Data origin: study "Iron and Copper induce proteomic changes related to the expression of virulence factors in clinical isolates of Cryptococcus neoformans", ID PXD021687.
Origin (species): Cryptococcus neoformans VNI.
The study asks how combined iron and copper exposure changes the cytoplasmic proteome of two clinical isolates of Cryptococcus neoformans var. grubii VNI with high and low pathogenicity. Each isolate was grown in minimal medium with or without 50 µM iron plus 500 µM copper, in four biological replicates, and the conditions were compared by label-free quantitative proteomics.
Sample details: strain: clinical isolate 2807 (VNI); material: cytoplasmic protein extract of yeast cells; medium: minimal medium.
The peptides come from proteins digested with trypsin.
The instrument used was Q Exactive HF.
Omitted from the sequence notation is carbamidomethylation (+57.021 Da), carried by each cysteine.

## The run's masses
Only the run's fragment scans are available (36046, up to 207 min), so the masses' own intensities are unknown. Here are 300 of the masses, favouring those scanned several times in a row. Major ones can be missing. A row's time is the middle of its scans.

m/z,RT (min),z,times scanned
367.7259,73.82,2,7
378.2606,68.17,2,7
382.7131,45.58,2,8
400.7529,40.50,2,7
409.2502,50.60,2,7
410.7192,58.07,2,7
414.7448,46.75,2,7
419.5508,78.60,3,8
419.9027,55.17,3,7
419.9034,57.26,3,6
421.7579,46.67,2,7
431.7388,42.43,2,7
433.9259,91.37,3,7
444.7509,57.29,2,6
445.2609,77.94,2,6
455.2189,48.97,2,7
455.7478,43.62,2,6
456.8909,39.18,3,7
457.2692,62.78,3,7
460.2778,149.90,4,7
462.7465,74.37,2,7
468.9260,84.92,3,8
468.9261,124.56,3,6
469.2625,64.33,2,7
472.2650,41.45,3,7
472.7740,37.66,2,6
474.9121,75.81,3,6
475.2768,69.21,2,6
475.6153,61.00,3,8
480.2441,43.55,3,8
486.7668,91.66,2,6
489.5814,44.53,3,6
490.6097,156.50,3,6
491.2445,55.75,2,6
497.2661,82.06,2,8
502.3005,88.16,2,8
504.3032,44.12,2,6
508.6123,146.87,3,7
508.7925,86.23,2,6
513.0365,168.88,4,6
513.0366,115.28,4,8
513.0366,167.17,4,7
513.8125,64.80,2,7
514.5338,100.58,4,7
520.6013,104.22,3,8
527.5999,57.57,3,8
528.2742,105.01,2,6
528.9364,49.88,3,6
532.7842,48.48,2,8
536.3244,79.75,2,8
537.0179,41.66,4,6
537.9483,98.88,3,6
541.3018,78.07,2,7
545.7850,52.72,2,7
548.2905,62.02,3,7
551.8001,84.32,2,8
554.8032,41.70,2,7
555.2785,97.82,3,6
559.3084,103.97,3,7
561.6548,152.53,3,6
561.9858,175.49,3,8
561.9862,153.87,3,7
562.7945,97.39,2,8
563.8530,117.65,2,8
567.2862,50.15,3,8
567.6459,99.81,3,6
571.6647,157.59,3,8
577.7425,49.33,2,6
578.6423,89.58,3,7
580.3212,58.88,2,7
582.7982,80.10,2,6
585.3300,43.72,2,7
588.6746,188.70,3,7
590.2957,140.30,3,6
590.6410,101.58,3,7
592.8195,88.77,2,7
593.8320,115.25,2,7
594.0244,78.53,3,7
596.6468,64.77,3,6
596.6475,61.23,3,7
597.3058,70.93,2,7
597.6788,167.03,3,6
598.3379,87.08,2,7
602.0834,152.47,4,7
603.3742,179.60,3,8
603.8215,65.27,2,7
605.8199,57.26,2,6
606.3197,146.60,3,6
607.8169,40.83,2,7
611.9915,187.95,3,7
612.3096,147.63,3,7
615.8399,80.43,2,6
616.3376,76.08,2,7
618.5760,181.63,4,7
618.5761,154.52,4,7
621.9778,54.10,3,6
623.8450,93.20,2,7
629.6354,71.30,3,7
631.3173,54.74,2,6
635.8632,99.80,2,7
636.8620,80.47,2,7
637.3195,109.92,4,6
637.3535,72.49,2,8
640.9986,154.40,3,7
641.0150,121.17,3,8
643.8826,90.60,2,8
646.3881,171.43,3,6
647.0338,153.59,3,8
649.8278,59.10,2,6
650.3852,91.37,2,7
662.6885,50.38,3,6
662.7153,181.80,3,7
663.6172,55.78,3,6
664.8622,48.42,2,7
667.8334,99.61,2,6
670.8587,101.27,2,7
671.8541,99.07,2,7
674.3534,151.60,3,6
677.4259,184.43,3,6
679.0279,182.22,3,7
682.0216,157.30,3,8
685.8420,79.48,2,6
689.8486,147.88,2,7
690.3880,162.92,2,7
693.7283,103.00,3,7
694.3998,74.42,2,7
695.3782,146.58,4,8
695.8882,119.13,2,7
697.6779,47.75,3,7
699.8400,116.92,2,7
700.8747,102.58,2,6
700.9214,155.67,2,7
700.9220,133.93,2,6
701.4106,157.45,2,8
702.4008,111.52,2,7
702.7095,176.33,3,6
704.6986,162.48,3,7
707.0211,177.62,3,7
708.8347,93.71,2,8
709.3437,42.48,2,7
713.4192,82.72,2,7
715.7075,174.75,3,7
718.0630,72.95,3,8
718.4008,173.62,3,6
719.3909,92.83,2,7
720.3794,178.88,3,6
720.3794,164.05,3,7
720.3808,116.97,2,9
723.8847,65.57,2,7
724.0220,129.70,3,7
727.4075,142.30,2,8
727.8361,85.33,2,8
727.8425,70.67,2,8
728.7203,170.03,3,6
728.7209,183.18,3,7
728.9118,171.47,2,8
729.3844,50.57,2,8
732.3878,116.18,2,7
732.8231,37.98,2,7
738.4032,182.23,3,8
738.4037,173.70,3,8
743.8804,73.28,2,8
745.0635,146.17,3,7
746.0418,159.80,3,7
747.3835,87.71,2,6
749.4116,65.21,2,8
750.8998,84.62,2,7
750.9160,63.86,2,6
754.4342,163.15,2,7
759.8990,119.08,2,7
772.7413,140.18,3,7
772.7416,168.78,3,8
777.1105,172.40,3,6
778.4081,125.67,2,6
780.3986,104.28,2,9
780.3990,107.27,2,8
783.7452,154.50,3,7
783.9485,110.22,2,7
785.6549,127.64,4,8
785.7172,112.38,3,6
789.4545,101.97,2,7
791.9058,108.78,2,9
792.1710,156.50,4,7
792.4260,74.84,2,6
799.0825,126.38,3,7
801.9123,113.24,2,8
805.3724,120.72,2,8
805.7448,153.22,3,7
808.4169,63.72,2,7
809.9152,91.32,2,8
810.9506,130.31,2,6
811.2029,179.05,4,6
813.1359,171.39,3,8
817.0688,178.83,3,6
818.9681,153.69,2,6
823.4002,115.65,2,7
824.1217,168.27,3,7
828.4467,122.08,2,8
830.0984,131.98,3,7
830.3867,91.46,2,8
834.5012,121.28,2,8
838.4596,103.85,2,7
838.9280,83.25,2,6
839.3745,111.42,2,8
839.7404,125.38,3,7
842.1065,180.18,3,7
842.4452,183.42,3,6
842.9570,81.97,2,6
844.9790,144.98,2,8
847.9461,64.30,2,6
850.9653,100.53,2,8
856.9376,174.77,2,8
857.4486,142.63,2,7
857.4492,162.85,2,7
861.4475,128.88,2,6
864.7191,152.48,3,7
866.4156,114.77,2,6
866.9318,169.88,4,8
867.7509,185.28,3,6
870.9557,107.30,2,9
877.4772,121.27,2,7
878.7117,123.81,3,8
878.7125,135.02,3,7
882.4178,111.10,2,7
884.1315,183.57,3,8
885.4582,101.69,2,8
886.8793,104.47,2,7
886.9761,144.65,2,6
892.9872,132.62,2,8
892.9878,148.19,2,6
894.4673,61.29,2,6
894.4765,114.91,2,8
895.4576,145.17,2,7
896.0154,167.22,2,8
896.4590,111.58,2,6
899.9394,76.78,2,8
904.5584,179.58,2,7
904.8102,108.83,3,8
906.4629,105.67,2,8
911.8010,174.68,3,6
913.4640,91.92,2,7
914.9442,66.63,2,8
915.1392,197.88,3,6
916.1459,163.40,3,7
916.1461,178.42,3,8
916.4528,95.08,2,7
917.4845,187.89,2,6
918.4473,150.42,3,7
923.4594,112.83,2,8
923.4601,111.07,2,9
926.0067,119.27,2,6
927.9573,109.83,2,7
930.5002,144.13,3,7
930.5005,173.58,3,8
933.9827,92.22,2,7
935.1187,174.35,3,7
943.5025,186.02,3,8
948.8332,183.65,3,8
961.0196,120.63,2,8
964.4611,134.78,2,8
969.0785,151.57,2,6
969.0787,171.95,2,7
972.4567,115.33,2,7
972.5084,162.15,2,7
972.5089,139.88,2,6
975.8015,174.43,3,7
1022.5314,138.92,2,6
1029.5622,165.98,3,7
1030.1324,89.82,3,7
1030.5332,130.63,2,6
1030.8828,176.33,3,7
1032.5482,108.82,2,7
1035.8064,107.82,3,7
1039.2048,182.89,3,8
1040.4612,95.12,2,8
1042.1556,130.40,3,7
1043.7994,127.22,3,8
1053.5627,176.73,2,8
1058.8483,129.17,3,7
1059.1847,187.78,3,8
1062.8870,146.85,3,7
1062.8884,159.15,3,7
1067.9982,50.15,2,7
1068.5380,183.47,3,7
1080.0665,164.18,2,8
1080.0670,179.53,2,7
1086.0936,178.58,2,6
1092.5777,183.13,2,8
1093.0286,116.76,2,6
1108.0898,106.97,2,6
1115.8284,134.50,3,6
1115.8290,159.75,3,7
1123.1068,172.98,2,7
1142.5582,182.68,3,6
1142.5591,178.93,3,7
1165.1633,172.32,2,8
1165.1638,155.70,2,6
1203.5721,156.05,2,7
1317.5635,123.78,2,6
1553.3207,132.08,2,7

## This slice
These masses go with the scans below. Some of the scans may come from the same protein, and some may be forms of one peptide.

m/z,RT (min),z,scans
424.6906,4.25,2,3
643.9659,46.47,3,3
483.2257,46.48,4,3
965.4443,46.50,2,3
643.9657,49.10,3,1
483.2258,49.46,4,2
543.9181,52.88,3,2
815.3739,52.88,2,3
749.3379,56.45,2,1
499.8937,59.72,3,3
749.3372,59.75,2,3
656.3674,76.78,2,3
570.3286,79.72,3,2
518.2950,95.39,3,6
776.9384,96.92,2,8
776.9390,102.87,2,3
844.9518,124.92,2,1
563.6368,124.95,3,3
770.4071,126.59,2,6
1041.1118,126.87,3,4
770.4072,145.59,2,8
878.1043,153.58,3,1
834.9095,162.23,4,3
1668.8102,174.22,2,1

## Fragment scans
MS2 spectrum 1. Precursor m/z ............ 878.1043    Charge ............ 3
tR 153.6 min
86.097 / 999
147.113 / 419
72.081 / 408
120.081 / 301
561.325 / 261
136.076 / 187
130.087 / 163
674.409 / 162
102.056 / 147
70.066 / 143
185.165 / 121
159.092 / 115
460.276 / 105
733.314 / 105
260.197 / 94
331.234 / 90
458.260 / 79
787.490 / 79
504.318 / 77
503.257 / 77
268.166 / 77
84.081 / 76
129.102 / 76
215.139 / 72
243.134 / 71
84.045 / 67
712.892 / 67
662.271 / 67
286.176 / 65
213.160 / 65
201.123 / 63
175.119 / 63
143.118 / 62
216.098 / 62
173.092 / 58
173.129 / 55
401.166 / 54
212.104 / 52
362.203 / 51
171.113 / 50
Annotation: 147.113 y1; 260.197 y2; 331.234 y3; 460.276 y4; 561.325 y5; 674.409 y6; 787.490 y7; 401.166 b4; 662.271 b7; 733.314 b8; 130.087 y1-17; 129.102 a2; 173.129 int(SL-28); 201.123 int(SL); 212.104 int(PN); 215.139 int(LT); 216.098 int(SGA); 243.134 int(LE); 70.066 immonium P; 72.081 immonium V; 84.045 immonium E-18; 84.081 immonium K-17; 86.097 immonium L/I; 102.056 immonium E; 120.081 immonium F
Matches: {"VGDEGGFAPNVSGAEESLELLTEAIK": 0.90}
Source protein: phosphopyruvate hydratase (CNAG_03072, J9VGV0)

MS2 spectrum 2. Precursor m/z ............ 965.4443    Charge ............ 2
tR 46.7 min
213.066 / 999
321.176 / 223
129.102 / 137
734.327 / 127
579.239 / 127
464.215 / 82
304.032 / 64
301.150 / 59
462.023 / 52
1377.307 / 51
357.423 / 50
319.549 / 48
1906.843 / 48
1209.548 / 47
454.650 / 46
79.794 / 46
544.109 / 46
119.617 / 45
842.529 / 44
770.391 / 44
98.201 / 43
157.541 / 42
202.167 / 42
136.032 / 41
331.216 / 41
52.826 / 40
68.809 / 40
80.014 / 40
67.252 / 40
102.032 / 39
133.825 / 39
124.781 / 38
Annotation: 321.176 y3; 734.327 y7; 301.150 b3; 464.215 b4; 579.239 b5; 129.102 y1-18
Matches: {"DGKYDLDFKNPNSDSSK": 0.90}
Source protein: phosphopyruvate hydratase (CNAG_03072, J9VGV0)

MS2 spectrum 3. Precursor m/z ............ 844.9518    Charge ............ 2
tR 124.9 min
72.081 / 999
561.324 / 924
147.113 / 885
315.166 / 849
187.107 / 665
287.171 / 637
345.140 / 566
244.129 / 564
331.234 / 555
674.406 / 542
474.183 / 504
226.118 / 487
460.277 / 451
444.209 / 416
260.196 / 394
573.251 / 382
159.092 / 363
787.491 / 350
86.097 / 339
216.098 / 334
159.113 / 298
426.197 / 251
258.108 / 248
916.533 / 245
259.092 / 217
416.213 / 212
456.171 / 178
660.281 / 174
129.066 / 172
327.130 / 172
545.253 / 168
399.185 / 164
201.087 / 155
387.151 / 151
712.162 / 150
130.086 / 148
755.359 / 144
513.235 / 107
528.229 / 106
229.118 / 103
Relative to scan 1, the neutral mass is about 943.40 Da lighter. Shared peaks include that scan's y1, y2, y3, y4, y5, y6 and y7.
Annotation: 147.113 y1; 260.196 y2; 331.234 y3; 460.277 y4; 561.324 y5; 674.406 y6; 787.491 y7; 916.533 y8; 187.107 b2; 244.129 b3; 315.166 b4; 444.209 b5; 573.251 b6; 660.281 b7; 130.086 y1-17; 226.118 b3-18; 426.197 b5-18; 755.359 b8-18; 159.113 a2; 287.171 a4; 416.213 a5; 545.253 a6; 129.066 int(GA); 201.087 int(AE); 216.098 int(SGA); 258.108 int(GAE); 259.092 int(EE); 345.140 int(SGAE); 387.151 int(GAEE); 72.081 immonium V; 86.097 immonium L/I
Matches: {"VSGAEESLELLTEAIK": 0.99}
Source protein: phosphopyruvate hydratase (CNAG_03072, J9VGV0)

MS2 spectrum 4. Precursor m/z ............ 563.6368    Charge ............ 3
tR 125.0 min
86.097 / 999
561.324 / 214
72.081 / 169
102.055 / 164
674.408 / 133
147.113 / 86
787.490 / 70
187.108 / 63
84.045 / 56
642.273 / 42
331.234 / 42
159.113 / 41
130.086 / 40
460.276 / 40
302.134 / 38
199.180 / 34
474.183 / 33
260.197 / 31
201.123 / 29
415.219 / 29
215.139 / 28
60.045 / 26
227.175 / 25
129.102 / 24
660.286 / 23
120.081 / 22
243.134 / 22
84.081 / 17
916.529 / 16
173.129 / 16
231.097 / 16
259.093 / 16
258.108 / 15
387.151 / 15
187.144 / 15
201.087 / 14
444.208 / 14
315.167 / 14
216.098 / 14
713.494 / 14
The same neutral mass as scan 3, at another charge and at about the same time. Shared peaks include scan 3's y1, y2, y3, y4, y5, y6, y7 and y8.
Annotation: 147.113 y1; 260.197 y2; 331.234 y3; 460.276 y4; 561.324 y5; 674.408 y6; 787.490 y7; 916.529 y8; 187.108 b2; 315.167 b4; 444.208 b5; 660.286 b7; 129.102 y1-18; 130.086 y1-17; 642.273 b7-18; 159.113 a2; 173.129 int(SL-28); 187.144 int(LT-28); 199.180 int(LL-28); 201.087 int(AE); 201.123 int(SL); 215.139 int(LT); 216.098 int(SGA); 227.175 int(LL); 231.097 int(TE); 243.134 int(LE); 258.108 int(GAE); 259.093 int(EE); 302.134 int(TEA); 387.151 int(GAEE); 415.219 int(LTEA); 60.045 immonium S; 72.081 immonium V; 84.045 immonium E-18; 84.081 immonium K-17; 86.097 immonium L/I; 102.055 immonium E
Matches: {"VSGAEESLELLTEAIK": 0.99}
Source protein: phosphopyruvate hydratase (CNAG_03072, J9VGV0)

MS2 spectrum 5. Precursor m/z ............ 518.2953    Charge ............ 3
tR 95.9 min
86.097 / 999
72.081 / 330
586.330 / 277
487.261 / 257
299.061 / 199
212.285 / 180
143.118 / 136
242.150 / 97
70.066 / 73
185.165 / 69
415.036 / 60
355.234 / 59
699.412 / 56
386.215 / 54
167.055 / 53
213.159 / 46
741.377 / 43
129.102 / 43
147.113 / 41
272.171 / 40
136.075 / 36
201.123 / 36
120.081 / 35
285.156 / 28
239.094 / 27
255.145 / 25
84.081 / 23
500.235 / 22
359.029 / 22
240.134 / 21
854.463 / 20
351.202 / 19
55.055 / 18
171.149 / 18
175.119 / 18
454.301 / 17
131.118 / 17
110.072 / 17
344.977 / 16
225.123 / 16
Annotation: 175.119 y1; 272.171 y2; 386.215 y3; 487.261 y4; 586.330 y5; 699.412 y6; 242.150 b2; 355.234 b3; 454.301 b4; 741.377 b7; 854.463 b8; 255.145 y2-17; 285.156 y5-17^2+; 225.123 b2-17; 185.165 int(IV-28); 201.123 int(VT); 213.159 int(IV); 70.066 immonium P; 72.081 immonium V; 86.097 immonium L/I
Matches: {"IQIVGDDLLVTNPR": 0.99}
Source protein: phosphopyruvate hydratase (CNAG_03072, J9VGV0)

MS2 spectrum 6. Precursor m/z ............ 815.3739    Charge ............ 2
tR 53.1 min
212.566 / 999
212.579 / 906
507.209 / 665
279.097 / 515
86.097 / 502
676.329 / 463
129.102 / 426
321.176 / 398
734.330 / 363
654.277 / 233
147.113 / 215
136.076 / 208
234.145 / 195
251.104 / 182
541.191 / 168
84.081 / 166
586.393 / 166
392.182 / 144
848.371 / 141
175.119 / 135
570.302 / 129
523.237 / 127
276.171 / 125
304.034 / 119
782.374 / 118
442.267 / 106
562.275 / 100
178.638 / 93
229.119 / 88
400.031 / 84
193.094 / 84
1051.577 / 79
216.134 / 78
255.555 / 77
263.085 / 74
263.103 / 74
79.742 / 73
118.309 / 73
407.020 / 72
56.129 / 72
Against scan 2, the neutral mass is about 300.14 Da lighter. The peaks in common include that scan's y3 and y7. Shifted by that mass: scan 2's b5 to 279.097 (b2 here).
Annotation: 147.113 y1; 234.145 y2; 321.176 y3; 523.237 y5; 734.330 y7; 848.371 y8; 562.275 y10^2+; 676.329 y12^2+; 279.097 b2; 392.182 b3; 507.209 b4; 654.277 b5; 782.374 b6; 129.102 y1-18; 216.134 y2-18; 251.104 a2; 229.119 int(DL); 263.103 int(DF); 276.171 int(FK); 84.081 immonium K-17; 86.097 immonium L/I; 136.076 immonium Y
Matches: {"YDLDFKNPNSDSSK": 0.99}
Source protein: phosphopyruvate hydratase (CNAG_03072, J9VGV0)

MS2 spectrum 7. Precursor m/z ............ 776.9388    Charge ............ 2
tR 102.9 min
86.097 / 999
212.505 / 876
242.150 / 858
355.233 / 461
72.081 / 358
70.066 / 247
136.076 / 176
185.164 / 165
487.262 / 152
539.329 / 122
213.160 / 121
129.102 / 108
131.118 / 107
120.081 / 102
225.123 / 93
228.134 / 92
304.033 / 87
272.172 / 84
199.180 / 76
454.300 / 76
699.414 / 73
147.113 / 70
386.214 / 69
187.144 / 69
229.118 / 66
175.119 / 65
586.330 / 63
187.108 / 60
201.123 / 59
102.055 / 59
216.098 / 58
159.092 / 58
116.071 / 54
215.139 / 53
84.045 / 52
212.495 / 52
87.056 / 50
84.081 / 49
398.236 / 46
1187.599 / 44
The same neutral mass as scan 5, at another charge, but 7 min later. The peaks in common include scan 5's b3, b4, y1, y2, y3, y4, y5 and y6.
Annotation: 175.119 y1; 272.172 y2; 386.214 y3; 487.262 y4; 586.330 y5; 699.414 y6; 242.150 b2; 355.233 b3; 454.300 b4; 398.236 y7-17^2+; 225.123 b2-17; 185.164 int(IV-28); 201.123 int(VT); 213.160 int(IV); 216.098 int(TN); 229.118 int(DL); 70.066 immonium P; 72.081 immonium V; 84.045 immonium Q-17; 86.097 immonium L/I; 87.056 immonium N
Matches: {"IQIVGDDLLVTNPR": 0.99}
Source protein: phosphopyruvate hydratase (CNAG_03072, J9VGV0)

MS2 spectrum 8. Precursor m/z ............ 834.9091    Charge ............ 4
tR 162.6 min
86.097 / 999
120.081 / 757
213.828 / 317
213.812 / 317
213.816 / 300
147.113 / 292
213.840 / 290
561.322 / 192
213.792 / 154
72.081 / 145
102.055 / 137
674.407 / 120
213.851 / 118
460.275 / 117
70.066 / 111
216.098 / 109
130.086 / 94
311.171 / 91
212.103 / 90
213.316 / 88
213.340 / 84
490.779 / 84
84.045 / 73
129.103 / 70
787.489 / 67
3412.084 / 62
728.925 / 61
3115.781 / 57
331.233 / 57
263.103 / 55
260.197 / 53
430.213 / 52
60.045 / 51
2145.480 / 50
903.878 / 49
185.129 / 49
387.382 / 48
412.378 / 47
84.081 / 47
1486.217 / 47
Against scan 1, the neutral mass is about 704.32 Da heavier. Shared peaks include scan 1's y1, y2, y3, y4, y5, y6 and y7.
Annotation: 147.113 y1; 260.197 y2; 331.233 y3; 460.275 y4; 561.322 y5; 674.407 y6; 787.489 y7; 129.103 y1-18; 130.086 y1-17; 185.129 int(AI); 212.103 int(PN); 216.098 int(SGA); 311.171 int(PNV); 60.045 immonium S; 70.066 immonium P; 72.081 immonium V; 84.045 immonium E-18; 84.081 immonium K-17; 86.097 immonium L/I; 102.055 immonium E; 120.081 immonium F
Matches: {"YGIDAANVGDEGGFAPNVSGAEESLELLTEAIK": 0.60}
Source protein: phosphopyruvate hydratase (CNAG_03072, J9VGV0), if the peptide is right

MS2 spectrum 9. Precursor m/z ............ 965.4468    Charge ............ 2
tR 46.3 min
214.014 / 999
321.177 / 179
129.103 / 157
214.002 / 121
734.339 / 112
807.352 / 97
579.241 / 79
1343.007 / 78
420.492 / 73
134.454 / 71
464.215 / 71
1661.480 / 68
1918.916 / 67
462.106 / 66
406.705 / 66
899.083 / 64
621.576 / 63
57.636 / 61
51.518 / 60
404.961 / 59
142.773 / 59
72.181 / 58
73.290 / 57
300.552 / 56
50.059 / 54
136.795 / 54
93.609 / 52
Same precursor as scan 2 and at about the same time. The peaks in common include scan 2's b4, b5, y3 and y7.
Annotation: 321.177 y3; 734.339 y7; 464.215 b4; 579.241 b5; 807.352 b7; 129.103 y1-18
Matches: {"DGKYDLDFKNPNSDSSK": 0.90}
Source protein: phosphopyruvate hydratase (CNAG_03072, J9VGV0)

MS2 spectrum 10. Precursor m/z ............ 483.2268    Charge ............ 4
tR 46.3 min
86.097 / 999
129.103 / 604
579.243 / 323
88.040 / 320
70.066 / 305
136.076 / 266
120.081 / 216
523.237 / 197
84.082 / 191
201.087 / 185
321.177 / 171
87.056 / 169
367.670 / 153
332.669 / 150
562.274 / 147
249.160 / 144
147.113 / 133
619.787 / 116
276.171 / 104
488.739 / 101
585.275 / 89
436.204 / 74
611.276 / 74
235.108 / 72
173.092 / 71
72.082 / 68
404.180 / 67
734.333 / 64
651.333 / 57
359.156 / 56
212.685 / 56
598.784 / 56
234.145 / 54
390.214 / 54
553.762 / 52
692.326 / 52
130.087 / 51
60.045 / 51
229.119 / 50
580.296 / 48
The same neutral mass as scan 9, in a different charge state and at about the same time. The peaks in common include that scan's b5, y3 and y7.
Annotation: 147.113 y1; 234.145 y2; 321.177 y3; 436.204 y4; 523.237 y5; 734.333 y7; 367.670 y7^2+; 488.739 y9^2+; 562.274 y10^2+; 619.787 y11^2+; 579.243 b5; 692.326 b6; 404.180 b7^2+; 598.784 b10^2+; 129.103 y1-18; 130.087 y1-17; 359.156 y7-17^2+; 553.762 y10-17^2+; 611.276 y11-17^2+; 88.040 a1; 229.119 int(DL); 276.171 int(FK); 390.214 int(FKN); 60.045 immonium S; 70.066 immonium P; 84.082 immonium K-17; 86.097 immonium L/I; 87.056 immonium N; 120.081 immonium F; 136.076 immonium Y
Matches: {"DGKYDLDFKNPNSDSSK": 0.99}
Source protein: phosphopyruvate hydratase (CNAG_03072, J9VGV0)

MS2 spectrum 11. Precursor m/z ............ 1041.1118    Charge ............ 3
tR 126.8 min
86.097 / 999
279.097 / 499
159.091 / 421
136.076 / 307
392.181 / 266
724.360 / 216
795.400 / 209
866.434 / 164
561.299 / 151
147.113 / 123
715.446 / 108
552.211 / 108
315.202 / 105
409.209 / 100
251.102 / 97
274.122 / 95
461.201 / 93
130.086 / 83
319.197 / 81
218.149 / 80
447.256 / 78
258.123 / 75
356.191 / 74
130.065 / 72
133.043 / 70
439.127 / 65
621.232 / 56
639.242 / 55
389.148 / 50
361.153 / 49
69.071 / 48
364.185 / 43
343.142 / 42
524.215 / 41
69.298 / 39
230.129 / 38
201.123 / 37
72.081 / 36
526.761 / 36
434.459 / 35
Annotation: 147.113 y1; 218.149 y2; 319.197 y3; 447.256 y4; 561.299 y5; 724.360 y6; 795.400 y7; 866.434 y8; 526.761 y9^2+; 279.097 b2; 392.181 b3; 552.211 b4; 639.242 b5; 130.086 y1-17; 201.123 y2-17; 621.232 b5-18; 251.102 a2; 364.185 a3; 524.215 a4; 230.129 int(AW-28); 258.123 int(AW); 274.122 int(IC); 343.142 int(ICS-18); 361.153 int(ICS); 389.148 int(DIC); 86.097 immonium L/I; 133.043 immonium C(cam); 136.076 immonium Y; 159.091 immonium W
Matches: {"YDICSIEDPFHEDDFDAWAAYNQTAK": 0.99}
Source protein: phosphopyruvate hydratase (CNAG_03072, J9VGV0)

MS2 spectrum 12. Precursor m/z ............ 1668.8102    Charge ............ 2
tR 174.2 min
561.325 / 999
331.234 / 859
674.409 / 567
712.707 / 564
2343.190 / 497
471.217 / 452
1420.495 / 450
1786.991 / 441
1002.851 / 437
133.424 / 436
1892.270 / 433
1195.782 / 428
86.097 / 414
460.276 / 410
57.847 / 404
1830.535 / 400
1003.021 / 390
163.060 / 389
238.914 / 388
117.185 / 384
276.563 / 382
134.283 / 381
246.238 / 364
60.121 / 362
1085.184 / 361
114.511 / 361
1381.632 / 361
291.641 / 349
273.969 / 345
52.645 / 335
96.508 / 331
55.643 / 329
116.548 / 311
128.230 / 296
Against scan 1, the neutral mass is about 704.31 Da heavier. Shared peaks include that scan's y3, y4, y5 and y6.
Annotation: 331.234 y3; 460.276 y4; 561.325 y5; 674.409 y6; 2343.190 y23-18; 86.097 immonium L/I
Matches: {"YGIDAANVGDEGGFAPNVSGAEESLELLTEAIK": 0.60}
Source protein: phosphopyruvate hydratase (CNAG_03072, J9VGV0), if the peptide is right

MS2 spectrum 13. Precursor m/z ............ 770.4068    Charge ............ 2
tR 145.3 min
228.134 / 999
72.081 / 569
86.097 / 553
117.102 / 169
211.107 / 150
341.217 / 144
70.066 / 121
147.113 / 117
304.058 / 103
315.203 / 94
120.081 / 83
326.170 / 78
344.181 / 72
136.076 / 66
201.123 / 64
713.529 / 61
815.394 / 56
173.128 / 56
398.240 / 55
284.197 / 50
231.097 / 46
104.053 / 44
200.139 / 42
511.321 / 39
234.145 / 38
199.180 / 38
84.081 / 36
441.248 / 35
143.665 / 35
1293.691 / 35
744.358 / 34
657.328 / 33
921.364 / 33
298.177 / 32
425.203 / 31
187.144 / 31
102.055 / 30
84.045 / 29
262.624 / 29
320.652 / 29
Annotation: 147.113 y1; 441.248 y3; 657.328 y5; 744.358 y6; 815.394 y7; 228.134 b2; 341.217 b3; 398.240 b4; 511.321 b5; 211.107 b2-17; 200.139 a2; 284.197 int(IGL); 72.081 immonium V; 84.045 immonium E-18; 84.081 immonium K-17; 86.097 immonium L/I; 102.055 immonium E; 120.081 immonium F
Matches: {"VQIGLDVASSEFFK": 0.99}
Source protein: phosphopyruvate hydratase (CNAG_03072, J9VGV0)

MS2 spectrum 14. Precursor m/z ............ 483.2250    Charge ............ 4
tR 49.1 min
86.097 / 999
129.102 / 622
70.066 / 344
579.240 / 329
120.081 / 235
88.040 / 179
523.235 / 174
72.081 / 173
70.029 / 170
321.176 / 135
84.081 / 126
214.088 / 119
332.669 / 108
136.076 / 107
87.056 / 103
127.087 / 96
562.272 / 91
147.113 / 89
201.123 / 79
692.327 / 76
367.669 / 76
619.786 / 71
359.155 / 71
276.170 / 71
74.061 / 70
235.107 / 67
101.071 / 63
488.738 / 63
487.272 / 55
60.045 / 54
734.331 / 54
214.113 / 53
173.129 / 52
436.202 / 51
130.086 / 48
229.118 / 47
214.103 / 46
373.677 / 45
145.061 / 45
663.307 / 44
The same neutral mass as scan 2, in a different charge state, but 2 min later. Recurring here: that scan's b5, y3 and y7.
Annotation: 147.113 y1; 74.061 y1^2+; 321.176 y3; 436.202 y4; 523.235 y5; 734.331 y7; 367.669 y7^2+; 488.738 y9^2+; 562.272 y10^2+; 619.786 y11^2+; 579.240 b5; 692.327 b6; 129.102 y1-18; 130.086 y1-17; 359.155 y7-17^2+; 88.040 a1; 145.061 a2; 201.123 int(DL-28); 229.118 int(DL); 276.170 int(FK); 60.045 immonium S; 70.066 immonium P; 84.081 immonium K-17; 86.097 immonium L/I; 87.056 immonium N; 120.081 immonium F; 136.076 immonium Y
Matches: {"DGKYDLDFKNPNSDSSK": 0.99}
Source protein: phosphopyruvate hydratase (CNAG_03072, J9VGV0)

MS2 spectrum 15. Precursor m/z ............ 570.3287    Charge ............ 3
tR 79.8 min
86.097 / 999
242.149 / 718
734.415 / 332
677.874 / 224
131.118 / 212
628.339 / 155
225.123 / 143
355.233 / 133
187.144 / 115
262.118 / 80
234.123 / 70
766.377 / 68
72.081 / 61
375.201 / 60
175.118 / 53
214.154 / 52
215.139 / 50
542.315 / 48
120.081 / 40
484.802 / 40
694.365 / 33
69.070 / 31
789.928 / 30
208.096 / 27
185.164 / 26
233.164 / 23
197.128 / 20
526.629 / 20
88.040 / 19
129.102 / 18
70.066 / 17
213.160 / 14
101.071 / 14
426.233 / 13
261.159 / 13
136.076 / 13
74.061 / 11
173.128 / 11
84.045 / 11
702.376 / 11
Compared with scan 5, the neutral mass is about 156.10 Da heavier. The peaks in common include that scan's b2, b3 and y1. Shifted by that mass: that scan's y3 to 542.315 (y4 here).
Annotation: 175.118 y1; 542.315 y4; 484.802 y8^2+; 628.339 y11^2+; 677.874 y12^2+; 734.415 y13^2+; 242.149 b2; 355.233 b3; 789.928 y14-17^2+; 225.123 b2-17; 214.154 a2; 185.164 int(IV-28); 213.160 int(IV); 70.066 immonium P; 72.081 immonium V; 74.061 immonium T; 84.045 immonium Q-17; 86.097 immonium L/I; 88.040 immonium D; 101.071 immonium Q
Matches: {"IQIVGDDLLVTNPRR": 0.90}
Source protein: phosphopyruvate hydratase (CNAG_03072, J9VGV0)

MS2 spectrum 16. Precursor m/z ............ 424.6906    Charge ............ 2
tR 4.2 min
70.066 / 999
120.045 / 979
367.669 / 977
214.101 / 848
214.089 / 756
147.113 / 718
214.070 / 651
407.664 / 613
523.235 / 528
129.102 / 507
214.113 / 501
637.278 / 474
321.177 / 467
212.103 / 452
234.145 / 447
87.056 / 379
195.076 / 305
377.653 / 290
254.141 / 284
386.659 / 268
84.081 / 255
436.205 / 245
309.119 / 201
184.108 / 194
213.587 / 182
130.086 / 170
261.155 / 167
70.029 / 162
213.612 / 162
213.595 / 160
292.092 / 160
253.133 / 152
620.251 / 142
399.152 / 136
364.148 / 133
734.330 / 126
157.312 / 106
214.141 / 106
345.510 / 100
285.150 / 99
Compared with scan 6, the neutral mass is about 781.37 Da lighter. The peaks in common include scan 6's y1, y2, y3, y5 and y7.
Annotation: 147.113 y1; 234.145 y2; 321.177 y3; 436.205 y4; 523.235 y5; 637.278 y6; 734.330 y7; 367.669 y7^2+; 212.103 b2; 129.102 y1-18; 130.086 y1-17; 620.251 y6-17; 195.076 b2-17; 309.119 b3-17; 87.056 a1; 184.108 a2; 70.066 immonium P; 84.081 immonium K-17
Matches: {"NPNSDSSK": 0.99}
Source protein: phosphopyruvate hydratase (CNAG_03072, J9VGV0)

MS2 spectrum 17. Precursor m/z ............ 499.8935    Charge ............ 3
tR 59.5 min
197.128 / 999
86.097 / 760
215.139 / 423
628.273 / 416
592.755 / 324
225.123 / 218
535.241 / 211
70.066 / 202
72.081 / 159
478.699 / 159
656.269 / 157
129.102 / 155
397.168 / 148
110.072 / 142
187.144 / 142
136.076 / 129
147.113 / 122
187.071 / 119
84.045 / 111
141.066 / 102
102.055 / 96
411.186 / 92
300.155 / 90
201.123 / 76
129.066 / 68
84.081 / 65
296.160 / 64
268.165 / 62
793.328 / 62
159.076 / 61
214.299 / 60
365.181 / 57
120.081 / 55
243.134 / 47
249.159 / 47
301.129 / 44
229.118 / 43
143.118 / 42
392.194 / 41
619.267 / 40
Annotation: 147.113 y1; 656.269 y5; 793.328 y6; 397.168 y6^2+; 478.699 y7^2+; 535.241 y8^2+; 592.755 y9^2+; 628.273 y10^2+; 243.134 b2; 129.102 y1-18; 619.267 y10-18^2+; 225.123 b2-18; 296.160 b3-18; 411.186 b4-18; 102.055 a1; 215.139 a2; 159.076 int(AD-28); 187.071 int(AD); 201.123 int(DL-28); 229.118 int(DL); 300.155 int(LAD); 301.129 int(YH); 84.045 immonium E-18; 84.081 immonium K-17; 86.097 immonium L/I; 110.072 immonium H; 136.076 immonium Y
Matches: {"ELADLYHGYCEK": 0.99}
Source protein: phosphopyruvate hydratase (CNAG_03072, J9VGV0)

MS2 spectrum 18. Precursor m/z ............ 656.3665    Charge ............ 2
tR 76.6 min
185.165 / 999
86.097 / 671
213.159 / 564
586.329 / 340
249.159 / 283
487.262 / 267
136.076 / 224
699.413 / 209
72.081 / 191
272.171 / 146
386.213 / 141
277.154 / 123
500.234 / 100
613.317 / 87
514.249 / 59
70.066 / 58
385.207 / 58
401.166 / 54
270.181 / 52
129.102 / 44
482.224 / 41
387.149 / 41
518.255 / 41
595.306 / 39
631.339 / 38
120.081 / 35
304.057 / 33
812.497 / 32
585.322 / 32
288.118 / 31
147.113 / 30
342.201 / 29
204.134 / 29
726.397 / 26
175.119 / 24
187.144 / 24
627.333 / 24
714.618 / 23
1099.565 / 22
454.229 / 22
Against scan 7, the neutral mass is about 241.14 Da lighter. The peaks in common include that scan's y1, y2, y3, y4, y5 and y6. Moved by the same mass: scan 7's b4 to 213.159 (b2 here).
Annotation: 175.119 y1; 272.171 y2; 386.213 y3; 487.262 y4; 586.329 y5; 699.413 y6; 812.497 y7; 1099.565 y10; 213.159 b2; 270.181 b3; 385.207 b4; 500.234 b5; 613.317 b6; 726.397 b7; 482.224 b5-18; 595.306 b6-18; 185.165 a2; 585.322 a6; 342.201 int(DLL); 387.149 int(VGDD); 401.166 int(GDDL); 70.066 immonium P; 72.081 immonium V; 86.097 immonium L/I
Matches: {"IVGDDLLVTNPR": 0.99}
Source protein: phosphopyruvate hydratase (CNAG_03072, J9VGV0)

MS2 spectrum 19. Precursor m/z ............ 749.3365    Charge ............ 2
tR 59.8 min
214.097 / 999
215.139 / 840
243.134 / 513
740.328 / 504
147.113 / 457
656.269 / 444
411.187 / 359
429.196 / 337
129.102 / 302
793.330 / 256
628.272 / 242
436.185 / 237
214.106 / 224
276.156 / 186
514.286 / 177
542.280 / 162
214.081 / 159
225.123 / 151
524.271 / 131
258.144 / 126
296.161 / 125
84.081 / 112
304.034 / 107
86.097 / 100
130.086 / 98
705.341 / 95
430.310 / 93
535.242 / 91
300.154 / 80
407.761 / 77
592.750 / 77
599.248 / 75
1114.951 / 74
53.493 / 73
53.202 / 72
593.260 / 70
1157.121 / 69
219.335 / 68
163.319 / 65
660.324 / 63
The same neutral mass as scan 17, at another charge and at about the same time. The peaks in common include that scan's b2, y1, y5, y6, y8^2+, y9^2+ and y10^2+.
Annotation: 147.113 y1; 276.156 y2; 436.185 y3; 599.248 y4; 656.269 y5; 793.330 y6; 535.242 y8^2+; 592.750 y9^2+; 628.272 y10^2+; 243.134 b2; 429.196 b4; 542.280 b5; 705.341 b6; 129.102 y1-18; 130.086 y1-17; 258.144 y2-18; 225.123 b2-18; 296.161 b3-18; 411.187 b4-18; 524.271 b5-18; 215.139 a2; 514.286 a5; 740.328 precursor-18^2+; 300.154 int(LAD); 84.081 immonium K-17; 86.097 immonium L/I
Matches: {"ELADLYHGYCEK": 0.99}
Source protein: phosphopyruvate hydratase (CNAG_03072, J9VGV0)

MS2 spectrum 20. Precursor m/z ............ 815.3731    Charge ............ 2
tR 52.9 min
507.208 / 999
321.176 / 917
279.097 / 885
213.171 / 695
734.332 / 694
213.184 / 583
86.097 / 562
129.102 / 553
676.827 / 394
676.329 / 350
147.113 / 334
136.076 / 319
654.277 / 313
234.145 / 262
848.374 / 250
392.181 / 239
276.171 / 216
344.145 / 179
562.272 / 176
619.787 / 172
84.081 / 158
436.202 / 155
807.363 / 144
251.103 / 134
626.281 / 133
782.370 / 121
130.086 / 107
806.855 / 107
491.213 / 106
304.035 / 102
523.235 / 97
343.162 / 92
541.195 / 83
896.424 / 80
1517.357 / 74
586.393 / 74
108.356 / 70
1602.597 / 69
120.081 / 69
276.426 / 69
Same precursor as scan 6 and at about the same time. Recurring here: scan 6's y1, y2, y3, y5, y7, y8, y10^2+ and y12^2+.
Annotation: 147.113 y1; 234.145 y2; 321.176 y3; 436.202 y4; 523.235 y5; 734.332 y7; 848.374 y8; 562.272 y10^2+; 619.787 y11^2+; 676.329 y12^2+; 279.097 b2; 392.181 b3; 507.208 b4; 654.277 b5; 782.370 b6; 129.102 y1-18; 130.086 y1-17; 251.103 a2; 626.281 a5; 806.855 precursor-17^2+; 276.171 int(FK); 344.145 int(DLD); 491.213 int(DLDF); 84.081 immonium K-17; 86.097 immonium L/I; 120.081 immonium F; 136.076 immonium Y; 676.827 y12^2+ isotope; 807.363 precursor-17^2+ isotope
Matches: {"YDLDFKNPNSDSSK": 0.99}
Source protein: phosphopyruvate hydratase (CNAG_03072, J9VGV0)

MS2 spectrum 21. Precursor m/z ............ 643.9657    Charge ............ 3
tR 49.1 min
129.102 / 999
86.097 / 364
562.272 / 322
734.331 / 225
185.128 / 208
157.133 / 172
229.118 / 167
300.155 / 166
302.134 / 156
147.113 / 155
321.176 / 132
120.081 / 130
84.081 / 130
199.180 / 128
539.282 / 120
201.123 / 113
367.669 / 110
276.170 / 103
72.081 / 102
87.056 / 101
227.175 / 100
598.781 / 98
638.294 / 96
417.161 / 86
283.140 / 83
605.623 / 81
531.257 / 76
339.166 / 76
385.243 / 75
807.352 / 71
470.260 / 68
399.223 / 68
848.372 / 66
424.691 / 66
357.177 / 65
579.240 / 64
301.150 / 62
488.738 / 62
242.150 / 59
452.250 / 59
The same neutral mass as scan 2, at another charge, but 2 min later. The peaks in common include that scan's b3, b5, y3 and y7.
Annotation: 147.113 y1; 321.176 y3; 734.331 y7; 367.669 y7^2+; 848.372 y8; 424.691 y8^2+; 488.738 y9^2+; 562.272 y10^2+; 605.623 y16^3+; 301.150 b3; 579.240 b5; 807.352 b7; 598.781 b10^2+; 129.102 y1-18; 283.140 b3-18; 638.294 precursor-17^3+; 84.081 immonium K-17; 86.097 immonium L/I; 87.056 immonium N; 120.081 immonium F
Matches: {"DGKYDLDFKNPNSDSSK": 0.99}
Source protein: phosphopyruvate hydratase (CNAG_03072, J9VGV0)

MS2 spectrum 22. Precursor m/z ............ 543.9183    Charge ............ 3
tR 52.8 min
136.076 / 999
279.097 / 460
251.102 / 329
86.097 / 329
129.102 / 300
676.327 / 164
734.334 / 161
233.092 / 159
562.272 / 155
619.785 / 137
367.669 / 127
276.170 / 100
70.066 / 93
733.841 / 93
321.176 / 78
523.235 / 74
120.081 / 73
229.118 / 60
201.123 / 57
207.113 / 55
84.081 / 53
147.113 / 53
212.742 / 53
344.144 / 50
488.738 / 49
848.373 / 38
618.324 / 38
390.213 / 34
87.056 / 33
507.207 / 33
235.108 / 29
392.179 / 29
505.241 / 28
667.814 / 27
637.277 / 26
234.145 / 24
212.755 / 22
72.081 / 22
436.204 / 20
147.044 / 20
The same neutral mass as scan 6, in a different charge state and at about the same time. The peaks in common include that scan's y1, y2, y3, y5, y7, y8, y10^2+ and y12^2+.
Annotation: 147.113 y1; 234.145 y2; 321.176 y3; 436.204 y4; 523.235 y5; 637.277 y6; 734.334 y7; 367.669 y7^2+; 848.373 y8; 488.738 y9^2+; 562.272 y10^2+; 619.785 y11^2+; 676.327 y12^2+; 733.841 y13^2+; 279.097 b2; 392.179 b3; 507.207 b4; 129.102 y1-18; 667.814 y12-17^2+; 251.102 a2; 201.123 int(DL-28); 229.118 int(DL); 276.170 int(FK); 344.144 int(DLD); 390.213 int(FKN); 505.241 int(DFKN); 70.066 immonium P; 84.081 immonium K-17; 86.097 immonium L/I; 87.056 immonium N; 120.081 immonium F; 136.076 immonium Y
Matches: {"YDLDFKNPNSDSSK": 0.99}
Source protein: phosphopyruvate hydratase (CNAG_03072, J9VGV0)

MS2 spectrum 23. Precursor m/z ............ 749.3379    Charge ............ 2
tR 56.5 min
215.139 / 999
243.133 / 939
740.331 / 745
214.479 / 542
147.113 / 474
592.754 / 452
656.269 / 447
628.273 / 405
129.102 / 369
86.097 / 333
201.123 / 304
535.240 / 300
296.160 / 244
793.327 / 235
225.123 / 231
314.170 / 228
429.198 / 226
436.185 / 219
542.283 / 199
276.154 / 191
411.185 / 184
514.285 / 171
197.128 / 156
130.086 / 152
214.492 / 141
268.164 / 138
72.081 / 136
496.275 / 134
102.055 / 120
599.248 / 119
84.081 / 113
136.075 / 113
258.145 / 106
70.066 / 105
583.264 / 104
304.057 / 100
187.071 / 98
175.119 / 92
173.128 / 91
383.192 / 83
The same neutral mass as scan 17, at another charge, but 3 min earlier. Shared peaks include that scan's b2, y1, y5, y6, y8^2+, y9^2+ and y10^2+.
Annotation: 147.113 y1; 276.154 y2; 436.185 y3; 599.248 y4; 656.269 y5; 793.327 y6; 535.240 y8^2+; 592.754 y9^2+; 628.273 y10^2+; 243.133 b2; 314.170 b3; 429.198 b4; 542.283 b5; 129.102 y1-18; 130.086 y1-17; 258.145 y2-18; 225.123 b2-18; 296.160 b3-18; 411.185 b4-18; 102.055 a1; 215.139 a2; 514.285 a5; 740.331 precursor-18^2+; 187.071 int(AD); 84.081 immonium K-17; 86.097 immonium L/I; 136.075 immonium Y
Matches: {"ELADLYHGYCEK": 0.99}
Source protein: phosphopyruvate hydratase (CNAG_03072, J9VGV0)

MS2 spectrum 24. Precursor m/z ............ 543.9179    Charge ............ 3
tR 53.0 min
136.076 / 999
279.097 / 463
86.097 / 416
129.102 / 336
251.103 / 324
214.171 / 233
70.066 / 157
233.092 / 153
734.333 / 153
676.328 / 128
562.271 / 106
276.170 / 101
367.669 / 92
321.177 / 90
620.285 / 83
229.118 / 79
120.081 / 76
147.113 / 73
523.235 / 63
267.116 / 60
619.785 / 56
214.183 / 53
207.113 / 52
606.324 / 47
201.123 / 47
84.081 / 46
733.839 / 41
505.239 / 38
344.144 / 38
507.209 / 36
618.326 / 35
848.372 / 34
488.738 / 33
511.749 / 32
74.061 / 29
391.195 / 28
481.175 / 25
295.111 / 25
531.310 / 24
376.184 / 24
Same neutral mass as scan 20, at another charge and at about the same time. The peaks in common include that scan's y1, y3, y5, y7, y8, y10^2+, y11^2+ and y12^2+.
Annotation: 147.113 y1; 74.061 y1^2+; 321.177 y3; 523.235 y5; 734.333 y7; 367.669 y7^2+; 848.372 y8; 488.738 y9^2+; 562.271 y10^2+; 619.785 y11^2+; 676.328 y12^2+; 733.839 y13^2+; 279.097 b2; 507.209 b4; 129.102 y1-18; 251.103 a2; 201.123 int(DL-28); 229.118 int(DL); 276.170 int(FK); 344.144 int(DLD); 376.184 int(LDF); 391.195 int(DFK); 505.239 int(DFKN); 70.066 immonium P; 84.081 immonium K-17; 86.097 immonium L/I; 120.081 immonium F; 136.076 immonium Y; 620.285 y11^2+ isotope
Matches: {"YDLDFKNPNSDSSK": 0.99}
Source protein: phosphopyruvate hydratase (CNAG_03072, J9VGV0)

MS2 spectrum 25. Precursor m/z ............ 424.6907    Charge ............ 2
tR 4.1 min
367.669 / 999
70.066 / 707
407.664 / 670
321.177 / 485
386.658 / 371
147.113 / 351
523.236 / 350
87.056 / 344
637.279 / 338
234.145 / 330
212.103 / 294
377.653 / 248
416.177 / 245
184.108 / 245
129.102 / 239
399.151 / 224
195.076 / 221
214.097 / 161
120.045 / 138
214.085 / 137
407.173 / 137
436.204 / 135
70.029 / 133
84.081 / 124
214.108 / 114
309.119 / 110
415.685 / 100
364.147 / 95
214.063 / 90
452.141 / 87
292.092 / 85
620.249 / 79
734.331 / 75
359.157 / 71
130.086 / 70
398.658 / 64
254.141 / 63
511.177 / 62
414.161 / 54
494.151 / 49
The same precursor as scan 16 and at about the same time. Shared peaks include scan 16's y1, y2, y3, y4, y5, y6, y7 and y7^2+.
Annotation: 147.113 y1; 234.145 y2; 321.177 y3; 436.204 y4; 523.236 y5; 637.279 y6; 734.331 y7; 367.669 y7^2+; 212.103 b2; 129.102 y1-18; 130.086 y1-17; 620.249 y6-17; 359.157 y7-17^2+; 195.076 b2-17; 309.119 b3-17; 511.177 b5-17; 87.056 a1; 184.108 a2; 415.685 precursor-18^2+; 416.177 precursor-17^2+; 414.161 int(PNSD); 70.066 immonium P; 84.081 immonium K-17
Matches: {"NPNSDSSK": 0.99}
Source protein: phosphopyruvate hydratase (CNAG_03072, J9VGV0)

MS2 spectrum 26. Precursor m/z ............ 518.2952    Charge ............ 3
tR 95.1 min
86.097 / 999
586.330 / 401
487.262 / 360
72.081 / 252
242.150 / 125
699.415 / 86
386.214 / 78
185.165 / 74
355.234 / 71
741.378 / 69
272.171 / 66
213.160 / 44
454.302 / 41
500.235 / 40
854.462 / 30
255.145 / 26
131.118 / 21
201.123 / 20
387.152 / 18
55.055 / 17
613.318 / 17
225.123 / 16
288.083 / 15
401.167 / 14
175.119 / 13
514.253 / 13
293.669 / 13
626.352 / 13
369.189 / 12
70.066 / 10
Same precursor as scan 5. Shared peaks include that scan's b7, b8, y1, y2, y3, y4, y5 and y6.
Annotation: 175.119 y1; 272.171 y2; 386.214 y3; 487.262 y4; 586.330 y5; 293.669 y5^2+; 699.415 y6; 242.150 b2; 355.234 b3; 454.302 b4; 626.352 b6; 741.378 b7; 854.462 b8; 255.145 y2-17; 369.189 y3-17; 225.123 b2-17; 185.165 int(IV-28); 201.123 int(VT); 213.160 int(IV); 288.083 int(GDD); 387.152 int(VGDD); 401.167 int(GDDL); 70.066 immonium P; 72.081 immonium V; 86.097 immonium L/I
Matches: {"IQIVGDDLLVTNPR": 0.99}
Source protein: phosphopyruvate hydratase (CNAG_03072, J9VGV0)

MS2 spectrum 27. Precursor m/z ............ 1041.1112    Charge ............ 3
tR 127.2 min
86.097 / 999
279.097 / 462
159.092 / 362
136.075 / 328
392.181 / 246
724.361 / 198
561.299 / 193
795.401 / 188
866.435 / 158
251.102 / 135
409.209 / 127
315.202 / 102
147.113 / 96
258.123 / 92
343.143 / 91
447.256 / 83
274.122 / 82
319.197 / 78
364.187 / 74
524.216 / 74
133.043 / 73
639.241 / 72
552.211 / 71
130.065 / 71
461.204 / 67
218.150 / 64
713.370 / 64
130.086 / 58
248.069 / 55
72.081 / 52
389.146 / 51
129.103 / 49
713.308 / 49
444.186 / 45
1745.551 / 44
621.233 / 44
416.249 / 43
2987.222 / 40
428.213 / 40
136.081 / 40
Same precursor as scan 11 and at about the same time. Recurring here: that scan's y1, y2, y3, y4, y5, y6, y7 and y8.
Annotation: 147.113 y1; 218.150 y2; 319.197 y3; 447.256 y4; 561.299 y5; 724.361 y6; 795.401 y7; 866.435 y8; 279.097 b2; 392.181 b3; 552.211 b4; 639.241 b5; 129.103 y1-18; 130.086 y1-17; 621.233 b5-18; 251.102 a2; 364.187 a3; 524.216 a4; 248.069 int(CS); 258.123 int(AW); 274.122 int(IC); 389.146 int(DIC); 444.186 int(DAWA); 86.097 immonium L/I; 133.043 immonium C(cam); 136.075 immonium Y; 159.092 immonium W
Matches: {"YDICSIEDPFHEDDFDAWAAYNQTAK": 0.90}
Source protein: phosphopyruvate hydratase (CNAG_03072, J9VGV0)

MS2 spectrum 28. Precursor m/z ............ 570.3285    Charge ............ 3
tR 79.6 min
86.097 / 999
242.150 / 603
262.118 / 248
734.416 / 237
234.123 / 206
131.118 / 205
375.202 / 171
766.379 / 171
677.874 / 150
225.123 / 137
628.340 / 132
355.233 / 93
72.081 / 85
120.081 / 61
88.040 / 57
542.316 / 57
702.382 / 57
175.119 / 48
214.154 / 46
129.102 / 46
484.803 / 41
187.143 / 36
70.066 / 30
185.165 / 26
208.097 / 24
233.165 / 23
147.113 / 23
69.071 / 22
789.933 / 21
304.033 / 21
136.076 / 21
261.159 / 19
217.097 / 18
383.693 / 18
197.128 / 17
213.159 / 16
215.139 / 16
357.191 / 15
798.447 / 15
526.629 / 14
The same precursor as scan 15 and at about the same time. Shared peaks include scan 15's b2, b3, y1, y4, y8^2+, y11^2+, y12^2+ and y13^2+.
Annotation: 175.119 y1; 542.316 y4; 484.803 y8^2+; 628.340 y11^2+; 677.874 y12^2+; 734.416 y13^2+; 798.447 y14^2+; 242.150 b2; 355.233 b3; 789.933 y14-17^2+; 225.123 b2-17; 214.154 a2; 185.165 int(IV-28); 213.159 int(IV); 70.066 immonium P; 72.081 immonium V; 86.097 immonium L/I; 88.040 immonium D
Matches: {"IQIVGDDLLVTNPRR": 0.99}
Source protein: phosphopyruvate hydratase (CNAG_03072, J9VGV0)

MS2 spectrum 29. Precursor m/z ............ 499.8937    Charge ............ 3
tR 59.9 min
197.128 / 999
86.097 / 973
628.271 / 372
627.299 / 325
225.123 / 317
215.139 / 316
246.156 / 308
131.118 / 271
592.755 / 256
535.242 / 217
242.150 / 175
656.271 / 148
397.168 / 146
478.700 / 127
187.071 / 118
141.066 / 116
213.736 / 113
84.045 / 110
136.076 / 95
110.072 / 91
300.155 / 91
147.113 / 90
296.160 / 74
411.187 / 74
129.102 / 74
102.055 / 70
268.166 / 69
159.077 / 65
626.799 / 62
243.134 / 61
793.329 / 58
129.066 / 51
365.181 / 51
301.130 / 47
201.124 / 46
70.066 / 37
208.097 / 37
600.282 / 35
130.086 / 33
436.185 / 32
Same precursor as scan 17 and at about the same time. Recurring here: scan 17's y1, y5, y6, y6^2+, y7^2+, y8^2+, y9^2+ and y10^2+.
Annotation: 147.113 y1; 436.185 y3; 656.271 y5; 793.329 y6; 397.168 y6^2+; 478.700 y7^2+; 535.242 y8^2+; 592.755 y9^2+; 628.271 y10^2+; 243.134 b2; 129.102 y1-18; 130.086 y1-17; 225.123 b2-18; 296.160 b3-18; 411.187 b4-18; 102.055 a1; 215.139 a2; 159.077 int(AD-28); 187.071 int(AD); 300.155 int(LAD); 301.130 int(YH); 84.045 immonium E-18; 86.097 immonium L/I; 110.072 immonium H; 136.076 immonium Y
Matches: {"ELADLYHGYCEK": 0.99}
Source protein: phosphopyruvate hydratase (CNAG_03072, J9VGV0)

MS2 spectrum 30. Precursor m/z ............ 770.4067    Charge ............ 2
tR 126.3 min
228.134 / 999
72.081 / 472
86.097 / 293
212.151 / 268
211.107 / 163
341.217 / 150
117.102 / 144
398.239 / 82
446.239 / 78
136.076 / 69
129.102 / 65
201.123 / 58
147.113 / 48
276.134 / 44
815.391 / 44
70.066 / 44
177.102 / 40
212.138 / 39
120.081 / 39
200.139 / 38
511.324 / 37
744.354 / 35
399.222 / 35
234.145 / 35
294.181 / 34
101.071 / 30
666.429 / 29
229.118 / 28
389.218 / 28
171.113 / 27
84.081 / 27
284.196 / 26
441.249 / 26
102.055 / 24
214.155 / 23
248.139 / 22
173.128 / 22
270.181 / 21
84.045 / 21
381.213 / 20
The same precursor as scan 13, but 19 min earlier. Shared peaks include scan 13's b2, b3, b4, b5, y1, y3, y6 and y7.
Annotation: 147.113 y1; 294.181 y2; 441.249 y3; 744.354 y6; 815.391 y7; 228.134 b2; 341.217 b3; 398.239 b4; 511.324 b5; 129.102 y1-18; 211.107 b2-17; 381.213 b4-17; 200.139 a2; 171.113 int(IG); 201.123 int(LD-28); 229.118 int(LD); 284.196 int(IGL); 399.222 int(IGLD); 72.081 immonium V; 84.045 immonium E-18; 84.081 immonium K-17; 86.097 immonium L/I; 101.071 immonium Q; 102.055 immonium E; 120.081 immonium F
Matches: {"VQIGLDVASSEFFK": 0.99}
Source protein: phosphopyruvate hydratase (CNAG_03072, J9VGV0)

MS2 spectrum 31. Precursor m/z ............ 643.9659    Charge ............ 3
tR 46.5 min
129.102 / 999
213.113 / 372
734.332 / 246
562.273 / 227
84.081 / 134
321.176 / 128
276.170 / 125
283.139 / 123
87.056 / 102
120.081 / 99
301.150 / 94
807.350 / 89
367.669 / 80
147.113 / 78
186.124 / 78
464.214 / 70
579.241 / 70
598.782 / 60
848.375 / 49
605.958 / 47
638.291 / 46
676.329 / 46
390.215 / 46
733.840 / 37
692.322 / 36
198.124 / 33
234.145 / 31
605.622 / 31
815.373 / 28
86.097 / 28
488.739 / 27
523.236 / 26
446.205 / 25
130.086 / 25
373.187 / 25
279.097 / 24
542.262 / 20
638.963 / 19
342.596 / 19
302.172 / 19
Same precursor as scan 21, but 3 min earlier. The peaks in common include that scan's y1, y3, y7, y7^2+, y8, y9^2+, y10^2+ and y16^3+.
Annotation: 147.113 y1; 234.145 y2; 321.176 y3; 523.236 y5; 734.332 y7; 367.669 y7^2+; 848.375 y8; 488.739 y9^2+; 562.273 y10^2+; 676.329 y12^2+; 733.840 y13^2+; 815.373 y14^2+; 605.622 y16^3+; 301.150 b3; 464.214 b4; 579.241 b5; 692.322 b6; 807.350 b7; 598.782 b10^2+; 129.102 y1-18; 130.086 y1-17; 283.139 b3-18; 446.205 b4-18; 638.291 precursor-17^3+; 186.124 int(GK); 276.170 int(FK); 279.097 int(YD); 390.215 int(FKN); 84.081 immonium K-17; 86.097 immonium L/I; 87.056 immonium N; 120.081 immonium F; 605.958 y16^3+ isotope
Matches: {"DGKYDLDFKNPNSDSSK": 0.99}
Source protein: phosphopyruvate hydratase (CNAG_03072, J9VGV0)

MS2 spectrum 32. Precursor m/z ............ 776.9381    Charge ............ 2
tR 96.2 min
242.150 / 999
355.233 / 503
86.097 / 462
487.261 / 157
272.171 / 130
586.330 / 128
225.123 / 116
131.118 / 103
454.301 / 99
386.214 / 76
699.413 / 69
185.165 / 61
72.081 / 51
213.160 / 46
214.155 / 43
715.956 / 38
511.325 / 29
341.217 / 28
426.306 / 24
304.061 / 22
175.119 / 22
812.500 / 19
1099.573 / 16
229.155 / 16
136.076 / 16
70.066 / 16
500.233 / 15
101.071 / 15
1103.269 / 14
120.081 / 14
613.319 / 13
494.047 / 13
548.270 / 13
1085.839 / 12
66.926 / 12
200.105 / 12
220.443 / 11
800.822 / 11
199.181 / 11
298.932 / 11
Same precursor as scan 7, but 7 min earlier. Shared peaks include scan 7's b3, b4, y1, y2, y3, y4, y5 and y6.
Annotation: 175.119 y1; 272.171 y2; 386.214 y3; 487.261 y4; 586.330 y5; 699.413 y6; 812.500 y7; 1099.573 y10; 242.150 b2; 355.233 b3; 454.301 b4; 511.325 b5; 225.123 b2-17; 214.155 a2; 426.306 a4; 185.165 int(IV-28); 213.160 int(IV); 341.217 int(QIV); 70.066 immonium P; 72.081 immonium V; 86.097 immonium L/I; 101.071 immonium Q
Matches: {"IQIVGDDLLVTNPR": 0.99}
Source protein: phosphopyruvate hydratase (CNAG_03072, J9VGV0)

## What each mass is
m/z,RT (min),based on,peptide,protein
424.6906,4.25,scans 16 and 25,NPNSDSSK,phosphopyruvate hydratase (J9VGV0)
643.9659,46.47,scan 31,DGKYDLDFKNPNSDSSK,phosphopyruvate hydratase (J9VGV0)
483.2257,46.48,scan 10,DGKYDLDFKNPNSDSSK,phosphopyruvate hydratase (J9VGV0)
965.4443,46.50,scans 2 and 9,DGKYDLDFKNPNSDSSK,phosphopyruvate hydratase (J9VGV0)
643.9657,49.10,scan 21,DGKYDLDFKNPNSDSSK,phosphopyruvate hydratase (J9VGV0)
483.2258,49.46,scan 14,DGKYDLDFKNPNSDSSK,phosphopyruvate hydratase (J9VGV0)
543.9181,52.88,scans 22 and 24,YDLDFKNPNSDSSK,phosphopyruvate hydratase (J9VGV0)
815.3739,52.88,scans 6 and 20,YDLDFKNPNSDSSK,phosphopyruvate hydratase (J9VGV0)
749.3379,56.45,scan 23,ELADLYHGYCEK,phosphopyruvate hydratase (J9VGV0)
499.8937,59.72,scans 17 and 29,ELADLYHGYCEK,phosphopyruvate hydratase (J9VGV0)
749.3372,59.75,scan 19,ELADLYHGYCEK,phosphopyruvate hydratase (J9VGV0)
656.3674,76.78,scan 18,IVGDDLLVTNPR,phosphopyruvate hydratase (J9VGV0)
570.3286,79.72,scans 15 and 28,IQIVGDDLLVTNPRR,phosphopyruvate hydratase (J9VGV0)
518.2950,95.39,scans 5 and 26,IQIVGDDLLVTNPR,phosphopyruvate hydratase (J9VGV0)
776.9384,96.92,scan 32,IQIVGDDLLVTNPR,phosphopyruvate hydratase (J9VGV0)
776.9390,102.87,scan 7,IQIVGDDLLVTNPR,phosphopyruvate hydratase (J9VGV0)
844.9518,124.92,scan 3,VSGAEESLELLTEAIK,phosphopyruvate hydratase (J9VGV0)
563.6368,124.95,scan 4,VSGAEESLELLTEAIK,phosphopyruvate hydratase (J9VGV0)
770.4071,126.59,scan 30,VQIGLDVASSEFFK,phosphopyruvate hydratase (J9VGV0)
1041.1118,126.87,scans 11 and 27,YDICSIEDPFHEDDFDAWAAYNQTAK,phosphopyruvate hydratase (J9VGV0)
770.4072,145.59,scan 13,VQIGLDVASSEFFK,phosphopyruvate hydratase (J9VGV0)
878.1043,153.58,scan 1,VGDEGGFAPNVSGAEESLELLTEAIK,phosphopyruvate hydratase (J9VGV0)
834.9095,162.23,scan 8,YGIDAANVGDEGGFAPNVSGAEESLELLTEAIK (uncertain),"phosphopyruvate hydratase (J9VGV0), if the peptide is right"
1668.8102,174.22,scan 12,YGIDAANVGDEGGFAPNVSGAEESLELLTEAIK (uncertain),"phosphopyruvate hydratase (J9VGV0), if the peptide is right"

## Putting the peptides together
- Scans 1, 2, 3, 4, 5, 6, 7, 9, 10, 11, 13, 14, 15, 16, 17, 18, 19, 20, 21, 22, 23, 24, 25, 26, 27, 28, 29, 30, 31 and 32: 11 peptides of phosphopyruvate hydratase (CNAG_03072, J9VGV0). These scans cover residues 208-233, 241-271 and 277-329 of its 444 residues. Scans 8 and 12 may belong here too.